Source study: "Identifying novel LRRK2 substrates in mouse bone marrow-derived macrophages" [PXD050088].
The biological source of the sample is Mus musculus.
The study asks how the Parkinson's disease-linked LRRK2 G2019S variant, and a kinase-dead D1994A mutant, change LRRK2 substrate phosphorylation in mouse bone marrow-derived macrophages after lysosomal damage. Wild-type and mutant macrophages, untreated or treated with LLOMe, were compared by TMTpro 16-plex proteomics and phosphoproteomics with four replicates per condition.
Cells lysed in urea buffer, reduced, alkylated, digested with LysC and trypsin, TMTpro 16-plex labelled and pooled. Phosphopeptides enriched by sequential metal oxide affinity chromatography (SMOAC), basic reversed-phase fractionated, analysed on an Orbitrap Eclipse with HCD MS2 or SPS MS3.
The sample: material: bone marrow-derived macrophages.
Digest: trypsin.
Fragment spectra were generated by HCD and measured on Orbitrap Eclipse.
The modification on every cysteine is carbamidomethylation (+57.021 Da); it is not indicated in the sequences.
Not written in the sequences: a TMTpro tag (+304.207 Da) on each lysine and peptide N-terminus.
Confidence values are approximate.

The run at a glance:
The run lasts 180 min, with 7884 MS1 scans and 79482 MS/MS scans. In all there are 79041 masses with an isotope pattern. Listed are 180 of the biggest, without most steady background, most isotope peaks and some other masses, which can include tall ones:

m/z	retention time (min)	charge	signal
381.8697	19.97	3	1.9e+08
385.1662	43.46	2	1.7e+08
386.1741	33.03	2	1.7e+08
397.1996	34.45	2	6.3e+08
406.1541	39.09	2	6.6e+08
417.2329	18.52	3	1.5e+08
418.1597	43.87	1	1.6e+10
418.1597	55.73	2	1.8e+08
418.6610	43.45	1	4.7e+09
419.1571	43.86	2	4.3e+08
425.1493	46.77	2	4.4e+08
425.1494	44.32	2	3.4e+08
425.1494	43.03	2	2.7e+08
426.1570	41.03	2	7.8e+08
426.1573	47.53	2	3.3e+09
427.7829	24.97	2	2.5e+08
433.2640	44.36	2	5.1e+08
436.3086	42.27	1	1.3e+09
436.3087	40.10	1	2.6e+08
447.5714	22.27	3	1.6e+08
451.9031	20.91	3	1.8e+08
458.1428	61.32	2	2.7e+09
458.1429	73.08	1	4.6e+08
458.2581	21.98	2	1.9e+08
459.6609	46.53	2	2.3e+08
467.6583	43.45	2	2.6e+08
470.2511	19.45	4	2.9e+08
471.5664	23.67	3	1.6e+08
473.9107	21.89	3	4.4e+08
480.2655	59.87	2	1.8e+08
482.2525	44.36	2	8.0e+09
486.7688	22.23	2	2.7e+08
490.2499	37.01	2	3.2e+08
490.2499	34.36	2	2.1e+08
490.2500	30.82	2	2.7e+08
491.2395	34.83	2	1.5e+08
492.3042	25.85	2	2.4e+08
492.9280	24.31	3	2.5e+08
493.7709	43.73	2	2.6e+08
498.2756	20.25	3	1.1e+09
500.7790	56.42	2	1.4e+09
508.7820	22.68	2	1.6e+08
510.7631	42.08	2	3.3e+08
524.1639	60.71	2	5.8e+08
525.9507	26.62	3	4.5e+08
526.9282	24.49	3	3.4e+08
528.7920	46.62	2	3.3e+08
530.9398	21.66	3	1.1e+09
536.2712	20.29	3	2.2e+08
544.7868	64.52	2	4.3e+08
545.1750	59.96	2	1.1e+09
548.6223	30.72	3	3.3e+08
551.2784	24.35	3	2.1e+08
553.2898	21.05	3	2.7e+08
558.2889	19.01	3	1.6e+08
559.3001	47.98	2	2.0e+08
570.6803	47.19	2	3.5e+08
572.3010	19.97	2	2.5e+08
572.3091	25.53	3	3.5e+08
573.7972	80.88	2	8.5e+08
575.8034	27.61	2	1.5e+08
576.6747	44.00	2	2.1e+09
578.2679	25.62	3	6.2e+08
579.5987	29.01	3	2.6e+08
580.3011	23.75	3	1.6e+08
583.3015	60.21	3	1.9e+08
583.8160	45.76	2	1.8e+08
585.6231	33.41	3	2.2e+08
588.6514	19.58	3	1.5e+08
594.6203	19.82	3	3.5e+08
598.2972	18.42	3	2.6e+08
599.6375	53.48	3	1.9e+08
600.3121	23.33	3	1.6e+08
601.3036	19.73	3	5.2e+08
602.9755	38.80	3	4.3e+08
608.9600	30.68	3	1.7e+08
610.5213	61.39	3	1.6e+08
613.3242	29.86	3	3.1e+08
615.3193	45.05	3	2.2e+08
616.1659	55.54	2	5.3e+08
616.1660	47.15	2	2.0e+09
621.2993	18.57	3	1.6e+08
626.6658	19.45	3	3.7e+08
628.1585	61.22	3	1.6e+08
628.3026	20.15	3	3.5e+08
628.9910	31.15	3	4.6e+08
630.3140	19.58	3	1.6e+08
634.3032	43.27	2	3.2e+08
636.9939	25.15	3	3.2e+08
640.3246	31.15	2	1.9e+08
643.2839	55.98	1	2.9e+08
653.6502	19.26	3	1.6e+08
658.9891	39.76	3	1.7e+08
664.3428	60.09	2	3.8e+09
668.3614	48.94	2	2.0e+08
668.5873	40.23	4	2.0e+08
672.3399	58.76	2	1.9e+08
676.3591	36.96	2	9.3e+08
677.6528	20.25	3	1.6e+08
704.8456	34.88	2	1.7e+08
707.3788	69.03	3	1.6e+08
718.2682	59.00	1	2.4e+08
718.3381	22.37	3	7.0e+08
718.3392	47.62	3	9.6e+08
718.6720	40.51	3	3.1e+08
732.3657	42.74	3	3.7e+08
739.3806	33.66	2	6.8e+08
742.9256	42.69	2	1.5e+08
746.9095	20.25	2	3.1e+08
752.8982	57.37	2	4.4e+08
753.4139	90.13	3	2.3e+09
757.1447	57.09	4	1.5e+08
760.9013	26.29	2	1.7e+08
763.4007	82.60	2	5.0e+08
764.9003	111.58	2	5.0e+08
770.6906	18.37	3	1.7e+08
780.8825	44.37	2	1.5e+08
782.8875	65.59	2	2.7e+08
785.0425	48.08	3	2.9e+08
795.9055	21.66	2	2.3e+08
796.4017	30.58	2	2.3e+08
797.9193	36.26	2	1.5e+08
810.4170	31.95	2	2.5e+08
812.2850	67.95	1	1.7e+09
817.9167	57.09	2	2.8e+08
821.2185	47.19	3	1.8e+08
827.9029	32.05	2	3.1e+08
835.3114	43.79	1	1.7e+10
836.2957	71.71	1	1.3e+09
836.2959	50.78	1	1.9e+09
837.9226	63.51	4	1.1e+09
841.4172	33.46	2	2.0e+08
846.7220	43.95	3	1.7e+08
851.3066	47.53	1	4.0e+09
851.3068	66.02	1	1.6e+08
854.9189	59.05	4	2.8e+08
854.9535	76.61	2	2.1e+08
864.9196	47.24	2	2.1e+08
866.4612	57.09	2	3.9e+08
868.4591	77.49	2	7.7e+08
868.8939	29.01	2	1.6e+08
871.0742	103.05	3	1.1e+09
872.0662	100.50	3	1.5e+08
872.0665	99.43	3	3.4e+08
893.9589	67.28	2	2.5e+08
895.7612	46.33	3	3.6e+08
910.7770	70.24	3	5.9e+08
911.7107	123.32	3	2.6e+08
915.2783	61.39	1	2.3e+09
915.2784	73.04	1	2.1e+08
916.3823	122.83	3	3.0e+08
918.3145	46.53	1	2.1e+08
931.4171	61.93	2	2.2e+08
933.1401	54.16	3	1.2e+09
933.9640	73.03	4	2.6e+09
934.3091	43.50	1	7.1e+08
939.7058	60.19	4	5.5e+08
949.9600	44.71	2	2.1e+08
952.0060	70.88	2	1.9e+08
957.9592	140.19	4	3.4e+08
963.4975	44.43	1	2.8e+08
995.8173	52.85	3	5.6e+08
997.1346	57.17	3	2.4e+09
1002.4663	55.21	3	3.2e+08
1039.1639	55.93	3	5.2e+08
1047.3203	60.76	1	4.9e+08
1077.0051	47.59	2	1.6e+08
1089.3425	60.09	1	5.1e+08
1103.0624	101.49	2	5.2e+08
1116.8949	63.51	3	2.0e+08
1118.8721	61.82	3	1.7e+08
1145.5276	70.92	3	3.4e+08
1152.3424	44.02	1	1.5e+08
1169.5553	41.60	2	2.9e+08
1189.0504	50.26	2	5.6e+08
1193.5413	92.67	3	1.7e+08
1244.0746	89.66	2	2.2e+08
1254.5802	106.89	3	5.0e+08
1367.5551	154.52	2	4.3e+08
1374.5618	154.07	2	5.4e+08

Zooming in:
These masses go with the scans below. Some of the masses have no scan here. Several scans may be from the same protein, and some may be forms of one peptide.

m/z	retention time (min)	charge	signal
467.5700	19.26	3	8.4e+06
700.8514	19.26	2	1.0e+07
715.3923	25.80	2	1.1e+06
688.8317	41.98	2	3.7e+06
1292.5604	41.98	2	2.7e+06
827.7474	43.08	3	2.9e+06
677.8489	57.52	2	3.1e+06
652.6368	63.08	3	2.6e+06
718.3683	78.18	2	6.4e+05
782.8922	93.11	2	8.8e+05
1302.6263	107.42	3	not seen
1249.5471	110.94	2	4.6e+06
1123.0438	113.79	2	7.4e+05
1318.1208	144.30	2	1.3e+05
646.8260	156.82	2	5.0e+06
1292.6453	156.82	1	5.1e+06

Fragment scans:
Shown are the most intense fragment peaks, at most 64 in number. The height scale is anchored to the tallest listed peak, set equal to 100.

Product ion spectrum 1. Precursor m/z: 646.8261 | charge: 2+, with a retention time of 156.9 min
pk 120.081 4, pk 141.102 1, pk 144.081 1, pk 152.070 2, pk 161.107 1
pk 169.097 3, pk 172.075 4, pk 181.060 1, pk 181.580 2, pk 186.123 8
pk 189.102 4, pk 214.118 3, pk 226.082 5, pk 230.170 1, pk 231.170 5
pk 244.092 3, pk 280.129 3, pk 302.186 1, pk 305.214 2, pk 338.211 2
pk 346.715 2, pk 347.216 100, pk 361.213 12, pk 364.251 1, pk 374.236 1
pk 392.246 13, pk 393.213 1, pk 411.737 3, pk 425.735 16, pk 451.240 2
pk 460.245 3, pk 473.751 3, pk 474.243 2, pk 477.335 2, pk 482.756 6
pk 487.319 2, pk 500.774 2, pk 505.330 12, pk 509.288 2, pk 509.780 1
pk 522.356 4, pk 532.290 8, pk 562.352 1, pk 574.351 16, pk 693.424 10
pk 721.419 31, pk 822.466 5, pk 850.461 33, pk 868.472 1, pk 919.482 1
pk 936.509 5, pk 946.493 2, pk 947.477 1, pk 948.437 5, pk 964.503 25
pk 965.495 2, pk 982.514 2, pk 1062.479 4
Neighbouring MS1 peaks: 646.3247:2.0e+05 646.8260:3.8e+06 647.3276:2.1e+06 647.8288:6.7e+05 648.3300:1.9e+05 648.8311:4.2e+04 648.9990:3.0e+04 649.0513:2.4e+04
Possible sequences:
#1 SLS[Phospho]FENVI	99%
Fragment matches:
ion	m/z
b5-H3PO4	850.461
b4-H3PO4	721.419
b6-H3PO4	964.503
b3-H3PO4	574.351
b1	392.246
b2	505.330
y2	231.170
b5	948.437
imm. F	120.081
b6	1062.479
tag ion	305.214
a2	477.335
b2-H2O	487.319
a1	364.251

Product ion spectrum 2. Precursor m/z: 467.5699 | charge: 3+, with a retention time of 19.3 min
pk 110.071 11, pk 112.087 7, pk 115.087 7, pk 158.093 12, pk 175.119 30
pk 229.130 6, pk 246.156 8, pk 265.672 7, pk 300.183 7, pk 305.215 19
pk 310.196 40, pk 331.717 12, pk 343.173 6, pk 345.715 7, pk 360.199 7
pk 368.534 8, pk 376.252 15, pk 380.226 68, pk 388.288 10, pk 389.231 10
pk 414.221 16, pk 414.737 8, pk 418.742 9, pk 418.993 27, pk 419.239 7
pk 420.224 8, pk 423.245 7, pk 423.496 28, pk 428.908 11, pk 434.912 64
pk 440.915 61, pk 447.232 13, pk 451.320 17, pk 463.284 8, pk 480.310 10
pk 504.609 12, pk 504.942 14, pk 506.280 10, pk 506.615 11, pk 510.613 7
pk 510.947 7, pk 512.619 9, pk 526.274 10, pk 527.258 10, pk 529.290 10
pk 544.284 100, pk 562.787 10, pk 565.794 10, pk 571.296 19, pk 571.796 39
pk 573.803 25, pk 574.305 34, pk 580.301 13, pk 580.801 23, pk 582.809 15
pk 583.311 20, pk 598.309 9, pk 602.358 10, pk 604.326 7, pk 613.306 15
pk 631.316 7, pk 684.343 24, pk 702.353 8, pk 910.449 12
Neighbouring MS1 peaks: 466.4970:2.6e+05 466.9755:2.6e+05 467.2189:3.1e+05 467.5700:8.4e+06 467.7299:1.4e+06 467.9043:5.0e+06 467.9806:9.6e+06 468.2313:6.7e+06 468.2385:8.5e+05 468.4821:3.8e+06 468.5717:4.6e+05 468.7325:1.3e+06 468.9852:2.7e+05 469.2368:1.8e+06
Possible sequences:
#1 ASRAS[Phospho]PSNAR	99%
Fragment matches:
ion	m/z
y5	544.284
b5-H3PO4++	380.226
p-H3PO4+++	434.912
b3++	310.196
y1	175.119
y7-H3PO4	684.343
tag ion	305.215
y6-H3PO4	613.306
b1	376.252
y4	447.232
y1-NH3	158.093
b8-H3PO4++	529.290
y5-H2O	526.274
b3-NH3	602.358
y5-NH3	527.258
y2	246.156
b2	463.284
imm. R-NH3	112.087
y3	360.199
b4++	345.715
y2-NH3	229.130
y3-NH3	343.173

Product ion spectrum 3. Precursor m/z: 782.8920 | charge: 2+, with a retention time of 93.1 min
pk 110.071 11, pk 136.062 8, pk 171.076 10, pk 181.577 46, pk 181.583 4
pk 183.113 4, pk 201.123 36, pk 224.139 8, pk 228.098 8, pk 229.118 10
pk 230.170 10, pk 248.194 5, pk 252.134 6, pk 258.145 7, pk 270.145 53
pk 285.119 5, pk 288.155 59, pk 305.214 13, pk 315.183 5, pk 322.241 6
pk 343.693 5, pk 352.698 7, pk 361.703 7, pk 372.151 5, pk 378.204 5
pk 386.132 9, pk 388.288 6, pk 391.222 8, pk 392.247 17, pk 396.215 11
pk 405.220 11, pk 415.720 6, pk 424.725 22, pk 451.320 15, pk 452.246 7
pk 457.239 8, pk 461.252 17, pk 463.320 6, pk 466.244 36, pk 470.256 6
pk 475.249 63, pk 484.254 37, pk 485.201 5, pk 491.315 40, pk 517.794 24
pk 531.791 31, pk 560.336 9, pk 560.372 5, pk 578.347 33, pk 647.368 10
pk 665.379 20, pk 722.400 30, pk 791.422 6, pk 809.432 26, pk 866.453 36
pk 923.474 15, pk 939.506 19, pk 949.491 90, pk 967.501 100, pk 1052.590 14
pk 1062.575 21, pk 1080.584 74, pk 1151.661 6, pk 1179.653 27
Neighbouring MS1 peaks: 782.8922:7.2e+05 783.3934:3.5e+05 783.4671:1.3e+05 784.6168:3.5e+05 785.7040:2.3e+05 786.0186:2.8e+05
Possible sequences:
#1 SVSSGSGTLVST[Phospho]V	80%
#2 SVSSGSGTLVS[Phospho]TV	15%
Positional isomers that this scan does not fully resolve.
Fragment matches for the first candidate:
ion	m/z
b8	967.501
b8-H2O	949.491
b9	1080.584
y3-H3PO4	288.155
b2	491.315
b7	866.453
y2-H3PO4	201.123
b3	578.347
b5	722.400
b10	1179.653
b6	809.432
b9-H2O	1062.575
b4	665.379
a8	939.506
b1	392.247
a9	1052.590
tag ion	305.214
b4-H2O	647.368
b3-H2O	560.336
y3	386.132
a10	1151.661
a2	463.320
b6-H2O	791.422
y4	485.201

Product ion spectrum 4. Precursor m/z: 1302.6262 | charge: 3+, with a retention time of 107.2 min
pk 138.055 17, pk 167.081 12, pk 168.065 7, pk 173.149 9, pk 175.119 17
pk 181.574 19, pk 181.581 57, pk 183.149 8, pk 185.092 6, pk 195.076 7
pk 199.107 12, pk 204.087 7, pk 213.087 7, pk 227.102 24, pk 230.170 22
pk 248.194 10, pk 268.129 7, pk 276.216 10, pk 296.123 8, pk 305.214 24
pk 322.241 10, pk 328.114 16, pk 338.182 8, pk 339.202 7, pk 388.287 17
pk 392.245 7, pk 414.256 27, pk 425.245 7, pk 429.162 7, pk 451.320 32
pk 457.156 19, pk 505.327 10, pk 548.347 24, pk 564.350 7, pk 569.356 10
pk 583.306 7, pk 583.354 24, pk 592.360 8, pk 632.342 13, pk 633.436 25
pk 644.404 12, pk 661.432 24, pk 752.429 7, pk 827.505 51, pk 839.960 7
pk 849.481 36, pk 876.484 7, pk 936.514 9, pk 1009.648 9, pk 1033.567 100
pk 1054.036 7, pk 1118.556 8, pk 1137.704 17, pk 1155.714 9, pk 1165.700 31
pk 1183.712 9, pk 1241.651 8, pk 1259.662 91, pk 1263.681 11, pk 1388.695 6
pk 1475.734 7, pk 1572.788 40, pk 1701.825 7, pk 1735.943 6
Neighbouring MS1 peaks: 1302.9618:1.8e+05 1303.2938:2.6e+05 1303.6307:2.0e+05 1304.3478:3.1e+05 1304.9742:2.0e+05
Possible sequences:
#1 SRIPS[Phospho]PLQPETEGTPDDEPSEPEPSPSTLIYR	99%
Fragment matches:
ion	m/z
y9	1033.567
y11	1259.662
b5-H3PO4	827.505
y14	1572.788
y7	849.481
b8-H3PO4	1165.700
b5-H3PO4++	414.256
a3	633.436
b3	661.432
b8-H3PO4++	583.354
b2	548.347
internal PE	227.102
tag ion	305.214
internal PDDE	457.156
y1	175.119
internal PDD	328.114
b8++	632.342
internal TP	199.107
b3-NH3	644.404
internal PS-H2O	167.081
b8	1263.681
y8	936.514
y11-H2O	1241.651
y2	338.182
b18-H3PO4++	1118.556
b13-H3PO4++	839.960
y15	1701.825
internal PD	213.087
internal TPDD	429.162
y6	752.429
internal PLQ	339.202
y13	1475.734
b17-H3PO4++	1054.036
b1	392.245
internal PSPSTL	583.306
y4	564.350
y7++	425.245
y12	1388.695
internal PS	185.092

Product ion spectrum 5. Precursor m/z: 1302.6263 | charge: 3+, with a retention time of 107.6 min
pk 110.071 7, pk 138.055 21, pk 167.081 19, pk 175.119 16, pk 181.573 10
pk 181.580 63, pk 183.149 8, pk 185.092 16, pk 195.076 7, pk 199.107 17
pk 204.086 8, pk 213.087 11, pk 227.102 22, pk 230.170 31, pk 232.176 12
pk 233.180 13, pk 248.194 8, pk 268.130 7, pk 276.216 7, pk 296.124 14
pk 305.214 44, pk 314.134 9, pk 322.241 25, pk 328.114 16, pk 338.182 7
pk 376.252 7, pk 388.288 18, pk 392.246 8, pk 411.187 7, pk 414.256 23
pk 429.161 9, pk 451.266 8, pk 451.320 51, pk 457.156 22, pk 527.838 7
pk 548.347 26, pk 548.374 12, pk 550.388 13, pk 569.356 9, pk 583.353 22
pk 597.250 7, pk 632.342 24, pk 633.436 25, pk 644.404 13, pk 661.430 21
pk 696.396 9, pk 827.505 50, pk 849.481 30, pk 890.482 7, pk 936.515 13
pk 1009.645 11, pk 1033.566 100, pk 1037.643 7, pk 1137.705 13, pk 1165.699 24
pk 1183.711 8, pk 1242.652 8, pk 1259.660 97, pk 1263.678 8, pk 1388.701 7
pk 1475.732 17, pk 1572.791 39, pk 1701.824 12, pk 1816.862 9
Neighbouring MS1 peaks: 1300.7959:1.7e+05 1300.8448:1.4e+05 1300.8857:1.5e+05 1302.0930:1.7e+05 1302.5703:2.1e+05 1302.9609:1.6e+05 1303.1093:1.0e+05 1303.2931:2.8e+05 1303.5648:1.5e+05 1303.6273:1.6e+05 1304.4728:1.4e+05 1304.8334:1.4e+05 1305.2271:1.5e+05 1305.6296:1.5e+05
The same precursor as scan 4 and at about the same time. Shared peaks include that scan's y7, y8, y9, y11, y12, y13, y14 and y15.
Possible sequences:
#1 SRIPS[Phospho]PLQPETEGTPDDEPSEPEPSPSTLIYR	99%
Fragment matches:
ion	m/z
y9	1033.566
y11	1259.660
b5-H3PO4	827.505
tag ion	305.214
y14	1572.791
y7	849.481
b2	548.347
a3	633.436
b8++	632.342
b8-H3PO4	1165.699
b5-H3PO4++	414.256
internal PDDE	457.156
b8-H3PO4++	583.353
internal PE	227.102
b3	661.430
internal PS-H2O	167.081
internal TP	199.107
y13	1475.732
internal PDD	328.114
internal PS	185.092
y1	175.119
internal TPD-H2O	296.124
b3-NH3	644.404
y8	936.515
y15	1701.824
internal PD	213.087
b10-H3PO4++	696.396
internal TPDD	429.161
y16	1816.862
internal TPD	314.134
b1	392.246
b8	1263.678
y3	451.266
y2	338.182
internal PSEP	411.187
y12	1388.701
b7-H3PO4	1037.643
b14-H3PO4++	890.482

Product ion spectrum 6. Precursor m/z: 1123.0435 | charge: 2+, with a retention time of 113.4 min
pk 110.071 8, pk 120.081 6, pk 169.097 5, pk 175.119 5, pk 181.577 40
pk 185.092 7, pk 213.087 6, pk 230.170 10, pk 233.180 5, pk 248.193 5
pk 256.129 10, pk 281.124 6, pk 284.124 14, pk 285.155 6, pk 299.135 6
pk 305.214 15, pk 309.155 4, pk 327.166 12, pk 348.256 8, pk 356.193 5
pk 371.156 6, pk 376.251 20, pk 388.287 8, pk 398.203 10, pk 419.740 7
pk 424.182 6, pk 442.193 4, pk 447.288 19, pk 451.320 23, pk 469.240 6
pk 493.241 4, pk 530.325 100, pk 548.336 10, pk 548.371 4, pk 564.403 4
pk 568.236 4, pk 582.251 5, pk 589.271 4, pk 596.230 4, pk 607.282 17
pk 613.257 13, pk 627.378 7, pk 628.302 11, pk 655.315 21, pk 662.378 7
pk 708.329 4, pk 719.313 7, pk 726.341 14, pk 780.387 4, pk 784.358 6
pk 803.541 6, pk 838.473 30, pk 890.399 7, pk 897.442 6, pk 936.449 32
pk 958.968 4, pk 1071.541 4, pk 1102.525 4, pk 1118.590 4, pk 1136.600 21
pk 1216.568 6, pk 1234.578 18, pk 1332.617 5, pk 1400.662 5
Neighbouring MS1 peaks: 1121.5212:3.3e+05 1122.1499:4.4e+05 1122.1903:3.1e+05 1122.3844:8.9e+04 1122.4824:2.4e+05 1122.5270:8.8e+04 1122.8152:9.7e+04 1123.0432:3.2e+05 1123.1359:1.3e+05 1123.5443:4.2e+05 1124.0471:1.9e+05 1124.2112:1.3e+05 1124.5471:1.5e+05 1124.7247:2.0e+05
Possible sequences:
#1 AAT[Phospho]PPNPSNPADSAGNLVAP	90%
Fragment matches:
ion	m/z
b3-H3PO4	530.325
b6	936.449
b6-H3PO4	838.473
b9-H3PO4	1136.600
b1	376.251
b2	447.288
b9	1234.578
internal PPNPSN	607.282
tag ion	305.214
internal PAD	284.124
b3	628.302
a1	348.256
internal PS	185.092
b4-H3PO4	627.378
internal NPS-H2O	281.124
b9-H2O	1216.568
internal PADS	371.156
internal NPS	299.135
internal GNL	285.155
internal AGNL	356.193
internal PSNPAD	582.251
y2-H2O	169.097
internal PADSA	442.193
internal PPNPS	493.241
internal PPN	309.155
b8-H2O	1102.525

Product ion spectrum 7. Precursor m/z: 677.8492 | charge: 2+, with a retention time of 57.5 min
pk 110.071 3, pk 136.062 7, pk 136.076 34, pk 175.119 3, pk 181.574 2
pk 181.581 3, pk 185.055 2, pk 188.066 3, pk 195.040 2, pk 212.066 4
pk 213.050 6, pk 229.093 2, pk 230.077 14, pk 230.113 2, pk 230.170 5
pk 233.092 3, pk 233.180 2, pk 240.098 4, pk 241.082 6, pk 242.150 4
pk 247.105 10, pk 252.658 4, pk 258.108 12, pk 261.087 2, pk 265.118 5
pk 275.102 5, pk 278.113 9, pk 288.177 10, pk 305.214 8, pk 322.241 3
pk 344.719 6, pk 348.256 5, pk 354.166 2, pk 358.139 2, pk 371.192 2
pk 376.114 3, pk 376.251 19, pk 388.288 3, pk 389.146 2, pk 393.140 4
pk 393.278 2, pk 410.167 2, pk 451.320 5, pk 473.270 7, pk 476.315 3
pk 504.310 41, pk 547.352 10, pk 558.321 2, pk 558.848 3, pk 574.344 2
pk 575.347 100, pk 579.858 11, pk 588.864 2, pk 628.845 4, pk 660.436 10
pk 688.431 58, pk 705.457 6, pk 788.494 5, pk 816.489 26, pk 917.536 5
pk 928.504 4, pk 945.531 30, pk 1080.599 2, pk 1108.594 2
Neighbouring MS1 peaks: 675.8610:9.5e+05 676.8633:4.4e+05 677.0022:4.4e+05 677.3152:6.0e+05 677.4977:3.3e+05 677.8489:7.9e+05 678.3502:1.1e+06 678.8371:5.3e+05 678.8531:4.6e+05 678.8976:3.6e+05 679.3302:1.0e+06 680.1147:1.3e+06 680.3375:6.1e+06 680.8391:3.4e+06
Possible sequences:
#1 AQALQEYNN	99%
Fragment matches:
ion	m/z
b3	575.347
b4	688.431
b2	504.310
imm. Y	136.076
b6	945.531
b5	816.489
b1	376.251
y2-NH3	230.077
internal QE	258.108
a4	660.436
a3	547.352
y2	247.105
internal YN	278.113
tag ion	305.214
a6	917.536
a5	788.494
a1	348.256
internal LQ	242.150
b6-NH3	928.504
y3-NH3	393.140
internal QE-H2O	240.098
a2	476.315
b7	1108.594
y2-H2O	229.093
internal QE-CO	230.113
y3	410.167
a7	1080.599
b3-NH3	558.321
internal LQE	371.192

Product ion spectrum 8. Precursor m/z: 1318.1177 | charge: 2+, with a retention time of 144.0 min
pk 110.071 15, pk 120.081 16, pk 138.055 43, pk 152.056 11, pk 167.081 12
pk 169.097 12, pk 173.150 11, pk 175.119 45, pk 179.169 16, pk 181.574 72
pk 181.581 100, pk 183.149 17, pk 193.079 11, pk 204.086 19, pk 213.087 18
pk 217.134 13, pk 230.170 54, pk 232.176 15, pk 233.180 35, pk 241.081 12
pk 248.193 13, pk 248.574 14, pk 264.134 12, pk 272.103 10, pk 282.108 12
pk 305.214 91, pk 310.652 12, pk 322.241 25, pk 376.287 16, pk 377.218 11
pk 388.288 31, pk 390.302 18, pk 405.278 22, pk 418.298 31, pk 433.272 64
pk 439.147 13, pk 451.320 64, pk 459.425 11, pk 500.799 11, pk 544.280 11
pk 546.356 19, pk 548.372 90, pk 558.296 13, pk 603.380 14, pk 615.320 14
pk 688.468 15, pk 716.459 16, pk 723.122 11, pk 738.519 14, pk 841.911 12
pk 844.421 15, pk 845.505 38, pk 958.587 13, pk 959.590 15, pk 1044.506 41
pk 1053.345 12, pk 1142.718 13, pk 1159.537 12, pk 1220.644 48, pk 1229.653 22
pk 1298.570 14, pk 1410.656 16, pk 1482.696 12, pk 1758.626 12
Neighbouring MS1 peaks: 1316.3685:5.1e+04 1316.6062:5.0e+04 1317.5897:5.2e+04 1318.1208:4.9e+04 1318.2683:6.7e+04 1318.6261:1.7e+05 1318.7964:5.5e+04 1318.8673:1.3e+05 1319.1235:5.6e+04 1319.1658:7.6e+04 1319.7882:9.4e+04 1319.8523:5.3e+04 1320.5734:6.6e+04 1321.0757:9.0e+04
Possible sequences:
#1 QLGLELALS[Phospho]S[Phospho]DAESAAGGPAGTR	99%
Fragment matches:
ion	m/z
tag ion	305.214
b1	433.272
y1	175.119
y12	1044.506
b5	845.505
a1	405.278
b2	546.356
b4	716.459
y10	844.421
b6 13C	959.590
a4	688.468
y7	615.320
b3	603.380
b8	1142.718
y6	558.296
b6	958.587
y13	1159.537

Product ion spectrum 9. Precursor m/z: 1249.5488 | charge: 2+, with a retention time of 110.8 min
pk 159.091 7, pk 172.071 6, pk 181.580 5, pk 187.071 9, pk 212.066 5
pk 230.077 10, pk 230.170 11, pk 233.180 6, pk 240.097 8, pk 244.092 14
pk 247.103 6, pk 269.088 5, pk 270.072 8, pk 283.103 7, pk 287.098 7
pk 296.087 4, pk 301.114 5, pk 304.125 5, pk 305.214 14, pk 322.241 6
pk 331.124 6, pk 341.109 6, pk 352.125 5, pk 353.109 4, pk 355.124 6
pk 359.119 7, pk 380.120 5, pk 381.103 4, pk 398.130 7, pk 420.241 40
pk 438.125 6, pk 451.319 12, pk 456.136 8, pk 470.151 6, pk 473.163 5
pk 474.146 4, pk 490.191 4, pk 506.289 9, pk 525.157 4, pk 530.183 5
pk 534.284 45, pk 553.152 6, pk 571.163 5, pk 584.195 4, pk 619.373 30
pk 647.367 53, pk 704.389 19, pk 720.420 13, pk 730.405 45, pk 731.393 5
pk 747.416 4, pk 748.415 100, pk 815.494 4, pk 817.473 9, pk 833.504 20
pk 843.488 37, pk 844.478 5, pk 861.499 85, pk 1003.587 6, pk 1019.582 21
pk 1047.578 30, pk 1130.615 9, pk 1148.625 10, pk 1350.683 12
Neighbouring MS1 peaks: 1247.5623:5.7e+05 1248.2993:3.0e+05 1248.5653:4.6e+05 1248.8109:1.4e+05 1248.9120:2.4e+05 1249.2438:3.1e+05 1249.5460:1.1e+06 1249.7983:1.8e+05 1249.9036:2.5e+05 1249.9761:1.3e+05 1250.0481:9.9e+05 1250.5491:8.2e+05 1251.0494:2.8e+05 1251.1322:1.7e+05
Possible sequences:
#1 DNLTLWTSDQQDDDGGEGNN	99%
Fragment matches:
ion	m/z
b4	748.415
b5	861.499
b3	647.367
b4-H2O	730.405
b2	534.284
b1	420.241
b5-H2O	843.488
a3	619.373
b6	1047.578
a6	1019.582
a5	833.504
internal DQ	244.092
tag ion	305.214
a4	720.420
b9	1350.683
b7	1148.625
y2-NH3	230.077
b7-H2O	1130.615
a2	506.289
internal GE	187.071
y3-NH3	287.098
internal EGN-H2O	283.103
internal QDD	359.119
imm. W	159.091
y2	247.103
internal GN	172.071
internal SDQ	331.124
y3	304.125
internal EGN	301.114
y5-NH3	473.163
y6-NH3	530.183
b4-NH3	731.393
b5-NH3	844.478
y5	490.191
internal QDDD	474.146

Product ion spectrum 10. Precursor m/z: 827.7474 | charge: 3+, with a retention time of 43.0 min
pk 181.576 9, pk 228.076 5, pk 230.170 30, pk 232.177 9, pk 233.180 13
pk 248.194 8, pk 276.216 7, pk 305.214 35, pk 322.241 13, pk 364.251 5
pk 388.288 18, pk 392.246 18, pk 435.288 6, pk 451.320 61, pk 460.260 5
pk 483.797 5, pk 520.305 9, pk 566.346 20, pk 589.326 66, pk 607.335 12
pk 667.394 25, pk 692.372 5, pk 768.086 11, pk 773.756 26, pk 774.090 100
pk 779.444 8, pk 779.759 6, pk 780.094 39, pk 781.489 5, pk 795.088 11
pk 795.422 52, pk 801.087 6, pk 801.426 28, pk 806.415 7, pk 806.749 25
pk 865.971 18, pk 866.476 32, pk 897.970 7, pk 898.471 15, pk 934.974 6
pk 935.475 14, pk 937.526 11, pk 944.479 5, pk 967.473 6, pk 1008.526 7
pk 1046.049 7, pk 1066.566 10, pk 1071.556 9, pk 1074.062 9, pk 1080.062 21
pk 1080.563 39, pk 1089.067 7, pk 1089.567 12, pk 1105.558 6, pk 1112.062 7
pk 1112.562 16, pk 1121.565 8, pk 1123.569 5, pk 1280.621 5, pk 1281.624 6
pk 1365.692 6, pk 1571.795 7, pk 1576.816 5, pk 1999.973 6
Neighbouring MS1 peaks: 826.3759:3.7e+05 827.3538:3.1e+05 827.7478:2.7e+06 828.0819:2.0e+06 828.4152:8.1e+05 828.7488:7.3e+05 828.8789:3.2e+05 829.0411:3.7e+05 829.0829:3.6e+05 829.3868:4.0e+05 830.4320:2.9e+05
Possible sequences:
#1 SQS[Phospho]PLRGGM[Oxidation]TEAAQTDK	95%
#2 SQSPLRGGM[Oxidation]T[Phospho]EAAQTDK	5%
Positional isomers that this scan does not fully resolve.
Fragment matches for the first candidate:
ion	m/z
b3-H3PO4	589.326
y1	451.320
tag ion	305.214
y14-CH4SO++ 13C	866.476
y3	667.394
y2	566.346
b1	392.246
y14-CH4SO++	865.971
p-H3PO4+++	795.088
y6	937.526
y7	1066.566
b2	520.305
y14++	897.970
p-CH4SO+++	806.415
y6-H2O++	460.260
a1	364.251

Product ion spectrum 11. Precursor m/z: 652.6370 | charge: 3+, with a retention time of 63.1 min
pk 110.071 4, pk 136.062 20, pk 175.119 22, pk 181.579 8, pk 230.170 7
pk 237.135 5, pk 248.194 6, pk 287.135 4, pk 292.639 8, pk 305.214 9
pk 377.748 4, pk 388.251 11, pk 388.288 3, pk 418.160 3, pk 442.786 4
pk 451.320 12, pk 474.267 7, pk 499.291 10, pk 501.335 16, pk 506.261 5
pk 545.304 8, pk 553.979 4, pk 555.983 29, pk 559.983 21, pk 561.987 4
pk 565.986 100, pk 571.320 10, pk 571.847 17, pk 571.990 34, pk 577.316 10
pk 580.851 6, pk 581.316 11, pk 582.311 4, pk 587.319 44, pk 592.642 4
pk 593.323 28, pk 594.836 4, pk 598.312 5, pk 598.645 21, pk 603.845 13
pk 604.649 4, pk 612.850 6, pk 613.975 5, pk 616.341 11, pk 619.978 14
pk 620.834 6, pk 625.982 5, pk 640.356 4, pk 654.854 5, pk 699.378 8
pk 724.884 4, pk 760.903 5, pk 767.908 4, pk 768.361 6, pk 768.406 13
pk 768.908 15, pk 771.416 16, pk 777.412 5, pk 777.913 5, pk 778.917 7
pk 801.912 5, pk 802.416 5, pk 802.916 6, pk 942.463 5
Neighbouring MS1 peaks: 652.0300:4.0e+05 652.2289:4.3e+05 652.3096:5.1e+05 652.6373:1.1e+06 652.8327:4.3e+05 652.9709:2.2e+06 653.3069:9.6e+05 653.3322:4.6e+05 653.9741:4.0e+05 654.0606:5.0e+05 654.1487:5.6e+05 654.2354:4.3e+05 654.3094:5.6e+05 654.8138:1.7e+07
Possible sequences:
#1 T[Phospho]LPRSS[Phospho]SM[Oxidation]AAGLER	30%
#2 T[Phospho]LPRSSS[Phospho]M[Oxidation]AAGLER	30%
#3 T[Phospho]LPRS[Phospho]SSM[Oxidation]AAGLER	20%
Positional isomers that this scan does not fully resolve.
Fragment matches for the first candidate:
ion	m/z
y1	175.119
b2-H3PO4	501.335
p-H3PO4+++	619.978
y6	616.341
a2	571.320
tag ion	305.214
y7-CH4SO	699.378
y5	545.304
y4	474.267
b4-H3PO4++	377.748
y2-NH3	287.135

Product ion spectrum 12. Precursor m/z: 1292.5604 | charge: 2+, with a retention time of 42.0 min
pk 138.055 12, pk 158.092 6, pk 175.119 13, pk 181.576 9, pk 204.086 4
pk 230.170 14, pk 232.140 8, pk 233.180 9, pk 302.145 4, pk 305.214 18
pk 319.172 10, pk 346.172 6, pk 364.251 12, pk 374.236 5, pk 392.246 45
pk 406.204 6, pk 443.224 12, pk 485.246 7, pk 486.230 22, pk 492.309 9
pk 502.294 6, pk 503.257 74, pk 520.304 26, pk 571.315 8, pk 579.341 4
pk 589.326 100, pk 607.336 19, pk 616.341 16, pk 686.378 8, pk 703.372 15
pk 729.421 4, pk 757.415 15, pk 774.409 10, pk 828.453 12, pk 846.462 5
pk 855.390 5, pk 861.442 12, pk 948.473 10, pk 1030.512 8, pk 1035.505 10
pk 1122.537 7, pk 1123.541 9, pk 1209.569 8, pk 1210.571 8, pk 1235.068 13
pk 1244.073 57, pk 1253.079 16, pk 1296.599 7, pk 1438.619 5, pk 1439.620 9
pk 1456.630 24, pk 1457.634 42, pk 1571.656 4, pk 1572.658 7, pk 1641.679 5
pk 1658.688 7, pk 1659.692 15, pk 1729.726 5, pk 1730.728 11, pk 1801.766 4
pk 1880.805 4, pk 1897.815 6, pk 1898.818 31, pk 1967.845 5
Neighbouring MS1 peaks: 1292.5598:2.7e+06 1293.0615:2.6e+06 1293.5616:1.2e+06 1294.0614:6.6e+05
Possible sequences:
#1 SQS[Phospho]PAASDCSSSSSSASLPSSGR	99%
Fragment matches:
ion	m/z
b3-H3PO4	589.326
y5	503.257
b1	392.246
y15 13C	1457.634
b2	520.304
y15	1456.630
y5-NH3	486.230
tag ion	305.214
y6	616.341
y7	703.372
b5-H3PO4	757.415
y1	175.119
b6-H3PO4	828.453
a1	364.251
y9	861.442
y8	774.409
y10	948.473
y11	1035.505
y3	319.172
a2	492.309
y15-H2O 13C	1439.620
y12 13C	1123.541
b8-H3PO4	1030.512
y2	232.140
y13 13C	1210.571
y13	1209.569
b4-H3PO4	686.378
y17	1658.688
y5-H2O	485.246
y14	1296.599
y12	1122.537
y16 13C	1572.658
y20	1897.815
y4	406.204
y1-NH3	158.092
b2-H2O	502.294
b5	855.390
y15-H2O	1438.619
y18	1729.726
y20-NH3	1880.805
y16	1571.656
y3-NH3	302.145

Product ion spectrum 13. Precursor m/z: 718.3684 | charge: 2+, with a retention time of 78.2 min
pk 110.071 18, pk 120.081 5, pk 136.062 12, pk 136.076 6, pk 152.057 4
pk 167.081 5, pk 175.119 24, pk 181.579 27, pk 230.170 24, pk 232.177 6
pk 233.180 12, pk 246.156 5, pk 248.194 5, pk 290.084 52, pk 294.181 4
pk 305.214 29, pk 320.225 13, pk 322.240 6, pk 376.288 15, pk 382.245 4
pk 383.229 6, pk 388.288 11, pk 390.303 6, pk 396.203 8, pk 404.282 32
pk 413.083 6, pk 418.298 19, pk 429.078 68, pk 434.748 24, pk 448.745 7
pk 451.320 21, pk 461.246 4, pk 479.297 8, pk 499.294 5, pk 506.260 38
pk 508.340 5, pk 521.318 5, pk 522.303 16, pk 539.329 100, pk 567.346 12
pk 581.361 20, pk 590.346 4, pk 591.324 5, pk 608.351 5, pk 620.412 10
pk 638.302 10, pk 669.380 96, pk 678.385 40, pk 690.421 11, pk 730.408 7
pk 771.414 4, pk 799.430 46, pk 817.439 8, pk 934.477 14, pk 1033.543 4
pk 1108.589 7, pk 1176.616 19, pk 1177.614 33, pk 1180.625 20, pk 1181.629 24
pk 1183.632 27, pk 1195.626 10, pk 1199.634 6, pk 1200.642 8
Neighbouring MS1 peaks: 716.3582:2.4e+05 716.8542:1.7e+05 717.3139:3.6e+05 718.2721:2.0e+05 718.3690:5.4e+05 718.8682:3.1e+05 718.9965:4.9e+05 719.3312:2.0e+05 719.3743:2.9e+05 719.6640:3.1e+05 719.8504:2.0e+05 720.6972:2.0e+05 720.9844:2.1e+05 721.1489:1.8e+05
Possible sequences:
#1 VYYS[Phospho]PPVAR	99%
Fragment matches:
ion	m/z
y5	539.329
p-H3PO4++	669.380
b4-H3PO4	799.430
b1	404.282
tag ion	305.214
y1	175.119
y5-NH3	522.303
a1	376.288
y8-H3PO4	934.477
b2	567.346
b3	730.408
imm. Y	136.076
y6-H3PO4	608.351
y2	246.156
y7-H3PO4	771.414
internal PPV	294.181

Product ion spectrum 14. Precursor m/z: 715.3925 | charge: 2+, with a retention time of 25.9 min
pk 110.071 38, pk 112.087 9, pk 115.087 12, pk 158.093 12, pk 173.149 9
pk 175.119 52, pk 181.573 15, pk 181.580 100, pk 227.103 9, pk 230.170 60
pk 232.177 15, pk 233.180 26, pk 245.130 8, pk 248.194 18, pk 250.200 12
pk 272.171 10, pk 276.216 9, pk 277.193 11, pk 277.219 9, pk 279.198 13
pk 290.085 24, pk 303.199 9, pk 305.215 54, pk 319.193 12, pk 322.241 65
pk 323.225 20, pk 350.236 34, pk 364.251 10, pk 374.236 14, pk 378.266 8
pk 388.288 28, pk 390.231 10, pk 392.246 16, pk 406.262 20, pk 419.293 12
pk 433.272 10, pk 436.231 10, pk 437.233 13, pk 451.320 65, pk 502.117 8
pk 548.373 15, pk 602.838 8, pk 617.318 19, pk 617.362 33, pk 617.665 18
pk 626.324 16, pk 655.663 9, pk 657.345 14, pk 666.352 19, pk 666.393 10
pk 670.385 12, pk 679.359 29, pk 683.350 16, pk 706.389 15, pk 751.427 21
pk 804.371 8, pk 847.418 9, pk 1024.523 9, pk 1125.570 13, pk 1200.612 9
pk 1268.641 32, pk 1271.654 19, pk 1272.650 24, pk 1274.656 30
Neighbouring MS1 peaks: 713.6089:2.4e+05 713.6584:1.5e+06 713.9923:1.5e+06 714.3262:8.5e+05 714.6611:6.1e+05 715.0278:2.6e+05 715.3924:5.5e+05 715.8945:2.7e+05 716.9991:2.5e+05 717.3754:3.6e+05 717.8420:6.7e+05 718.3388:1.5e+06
Possible sequences:
#1 TSADGNEK	35%
Fragment matches:
ion	m/z
y1	451.320
tag ion	305.215
b4	679.359
y4	751.427
b1	406.262
p-H2O++	706.389
y7	1024.523
a1	378.266

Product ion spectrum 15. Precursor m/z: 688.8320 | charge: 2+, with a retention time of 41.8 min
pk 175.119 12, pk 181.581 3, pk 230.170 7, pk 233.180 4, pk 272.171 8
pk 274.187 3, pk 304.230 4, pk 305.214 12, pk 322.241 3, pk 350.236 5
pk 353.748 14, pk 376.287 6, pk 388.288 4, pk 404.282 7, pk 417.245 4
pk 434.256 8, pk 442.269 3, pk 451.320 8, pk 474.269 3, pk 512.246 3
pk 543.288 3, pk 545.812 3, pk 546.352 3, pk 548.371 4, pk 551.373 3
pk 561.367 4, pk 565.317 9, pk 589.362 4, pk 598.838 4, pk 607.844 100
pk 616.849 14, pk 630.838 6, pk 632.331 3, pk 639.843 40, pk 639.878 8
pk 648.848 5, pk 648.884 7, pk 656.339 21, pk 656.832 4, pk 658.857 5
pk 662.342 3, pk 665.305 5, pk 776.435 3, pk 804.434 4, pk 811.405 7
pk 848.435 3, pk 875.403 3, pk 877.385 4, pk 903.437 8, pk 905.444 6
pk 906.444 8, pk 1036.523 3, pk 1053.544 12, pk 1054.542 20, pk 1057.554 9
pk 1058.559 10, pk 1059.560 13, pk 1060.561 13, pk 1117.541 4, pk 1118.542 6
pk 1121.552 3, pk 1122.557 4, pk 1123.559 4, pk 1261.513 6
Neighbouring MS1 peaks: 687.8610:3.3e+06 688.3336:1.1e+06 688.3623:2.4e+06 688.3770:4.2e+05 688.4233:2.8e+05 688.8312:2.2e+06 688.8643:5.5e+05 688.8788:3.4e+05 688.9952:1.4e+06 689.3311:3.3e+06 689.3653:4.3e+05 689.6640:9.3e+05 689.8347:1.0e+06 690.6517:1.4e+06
Possible sequences:
#1 VGQM[Oxidation]GS[Phospho]LER	98%
Fragment matches:
ion	m/z
p-H3PO4++	639.843
y1	175.119
tag ion	305.214
b1	404.282
a1	376.287
a3	561.367
p-CH4SO++	656.832
b3	589.362
y3	417.245
y5-H3PO4	543.288
y8-H3PO4	875.403

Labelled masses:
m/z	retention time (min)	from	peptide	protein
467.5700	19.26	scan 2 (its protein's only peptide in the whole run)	ASRAS[Phospho]PSNAR	Cdyl (rests on one peptide)
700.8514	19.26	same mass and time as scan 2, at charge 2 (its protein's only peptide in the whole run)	ASRAS[Phospho]PSNAR	Cdyl (rests on one peptide)
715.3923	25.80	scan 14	TSADGNEK (only a guess)	Ywhag, if the peptide is right
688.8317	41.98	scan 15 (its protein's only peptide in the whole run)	VGQM[Oxidation]GS[Phospho]LER	Nin (rests on one peptide)
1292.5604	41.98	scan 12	SQS[Phospho]PAASDCSSSSSSASLPSSGR	Bag3
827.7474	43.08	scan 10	SQS[Phospho]PLRGGM[Oxidation]TEAAQTDK (site uncertain)	Bag3
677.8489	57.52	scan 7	AQALQEYNN	Eif3h
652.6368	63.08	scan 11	T[Phospho]LPRSS[Phospho]SM[Oxidation]AAGLER (site uncertain)	Baiap2 (or a close relative)
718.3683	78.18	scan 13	VYYS[Phospho]PPVAR	Mtcl2
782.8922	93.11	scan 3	SVSSGSGTLVST[Phospho]V (site uncertain)	Baiap2 (or a close relative)
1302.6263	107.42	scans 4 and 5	SRIPS[Phospho]PLQPETEGTPDDEPSEPEPSPSTLIYR	Lin37
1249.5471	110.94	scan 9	DNLTLWTSDQQDDDGGEGNN	Ywhag
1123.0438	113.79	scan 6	AAT[Phospho]PPNPSNPADSAGNLVAP	Bag3
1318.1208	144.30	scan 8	QLGLELALS[Phospho]S[Phospho]DAESAAGGPAGTR	Mtcl2
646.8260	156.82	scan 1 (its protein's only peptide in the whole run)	SLS[Phospho]FENVI	Slamf7 (rests on one peptide)
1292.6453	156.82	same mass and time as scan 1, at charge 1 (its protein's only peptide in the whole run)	SLS[Phospho]FENVI	Slamf7 (rests on one peptide)

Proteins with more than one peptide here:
- Scans 3 and 11: 2 peptides of Isoform 2 of BAR/IMD domain-containing adapter protein 2 (Baiap2, Q8BKX1-2). These scans cover residues 361-374 and 510-522 of its 522 residues. Each could also come from a close relative.
- Scans 6, 10 and 12: 3 peptides of BAG family molecular chaperone regulator 3 (Bag3, Q9JLV1). These scans cover residues 136-152, 177-199 and 558-577 of its 577 residues.
- Scans 8 and 13: 2 peptides of Microtubule cross-linking factor 2 (Mtcl2, E1U8D0). These scans cover residues 131-153 and 1248-1256 of its 1654 residues.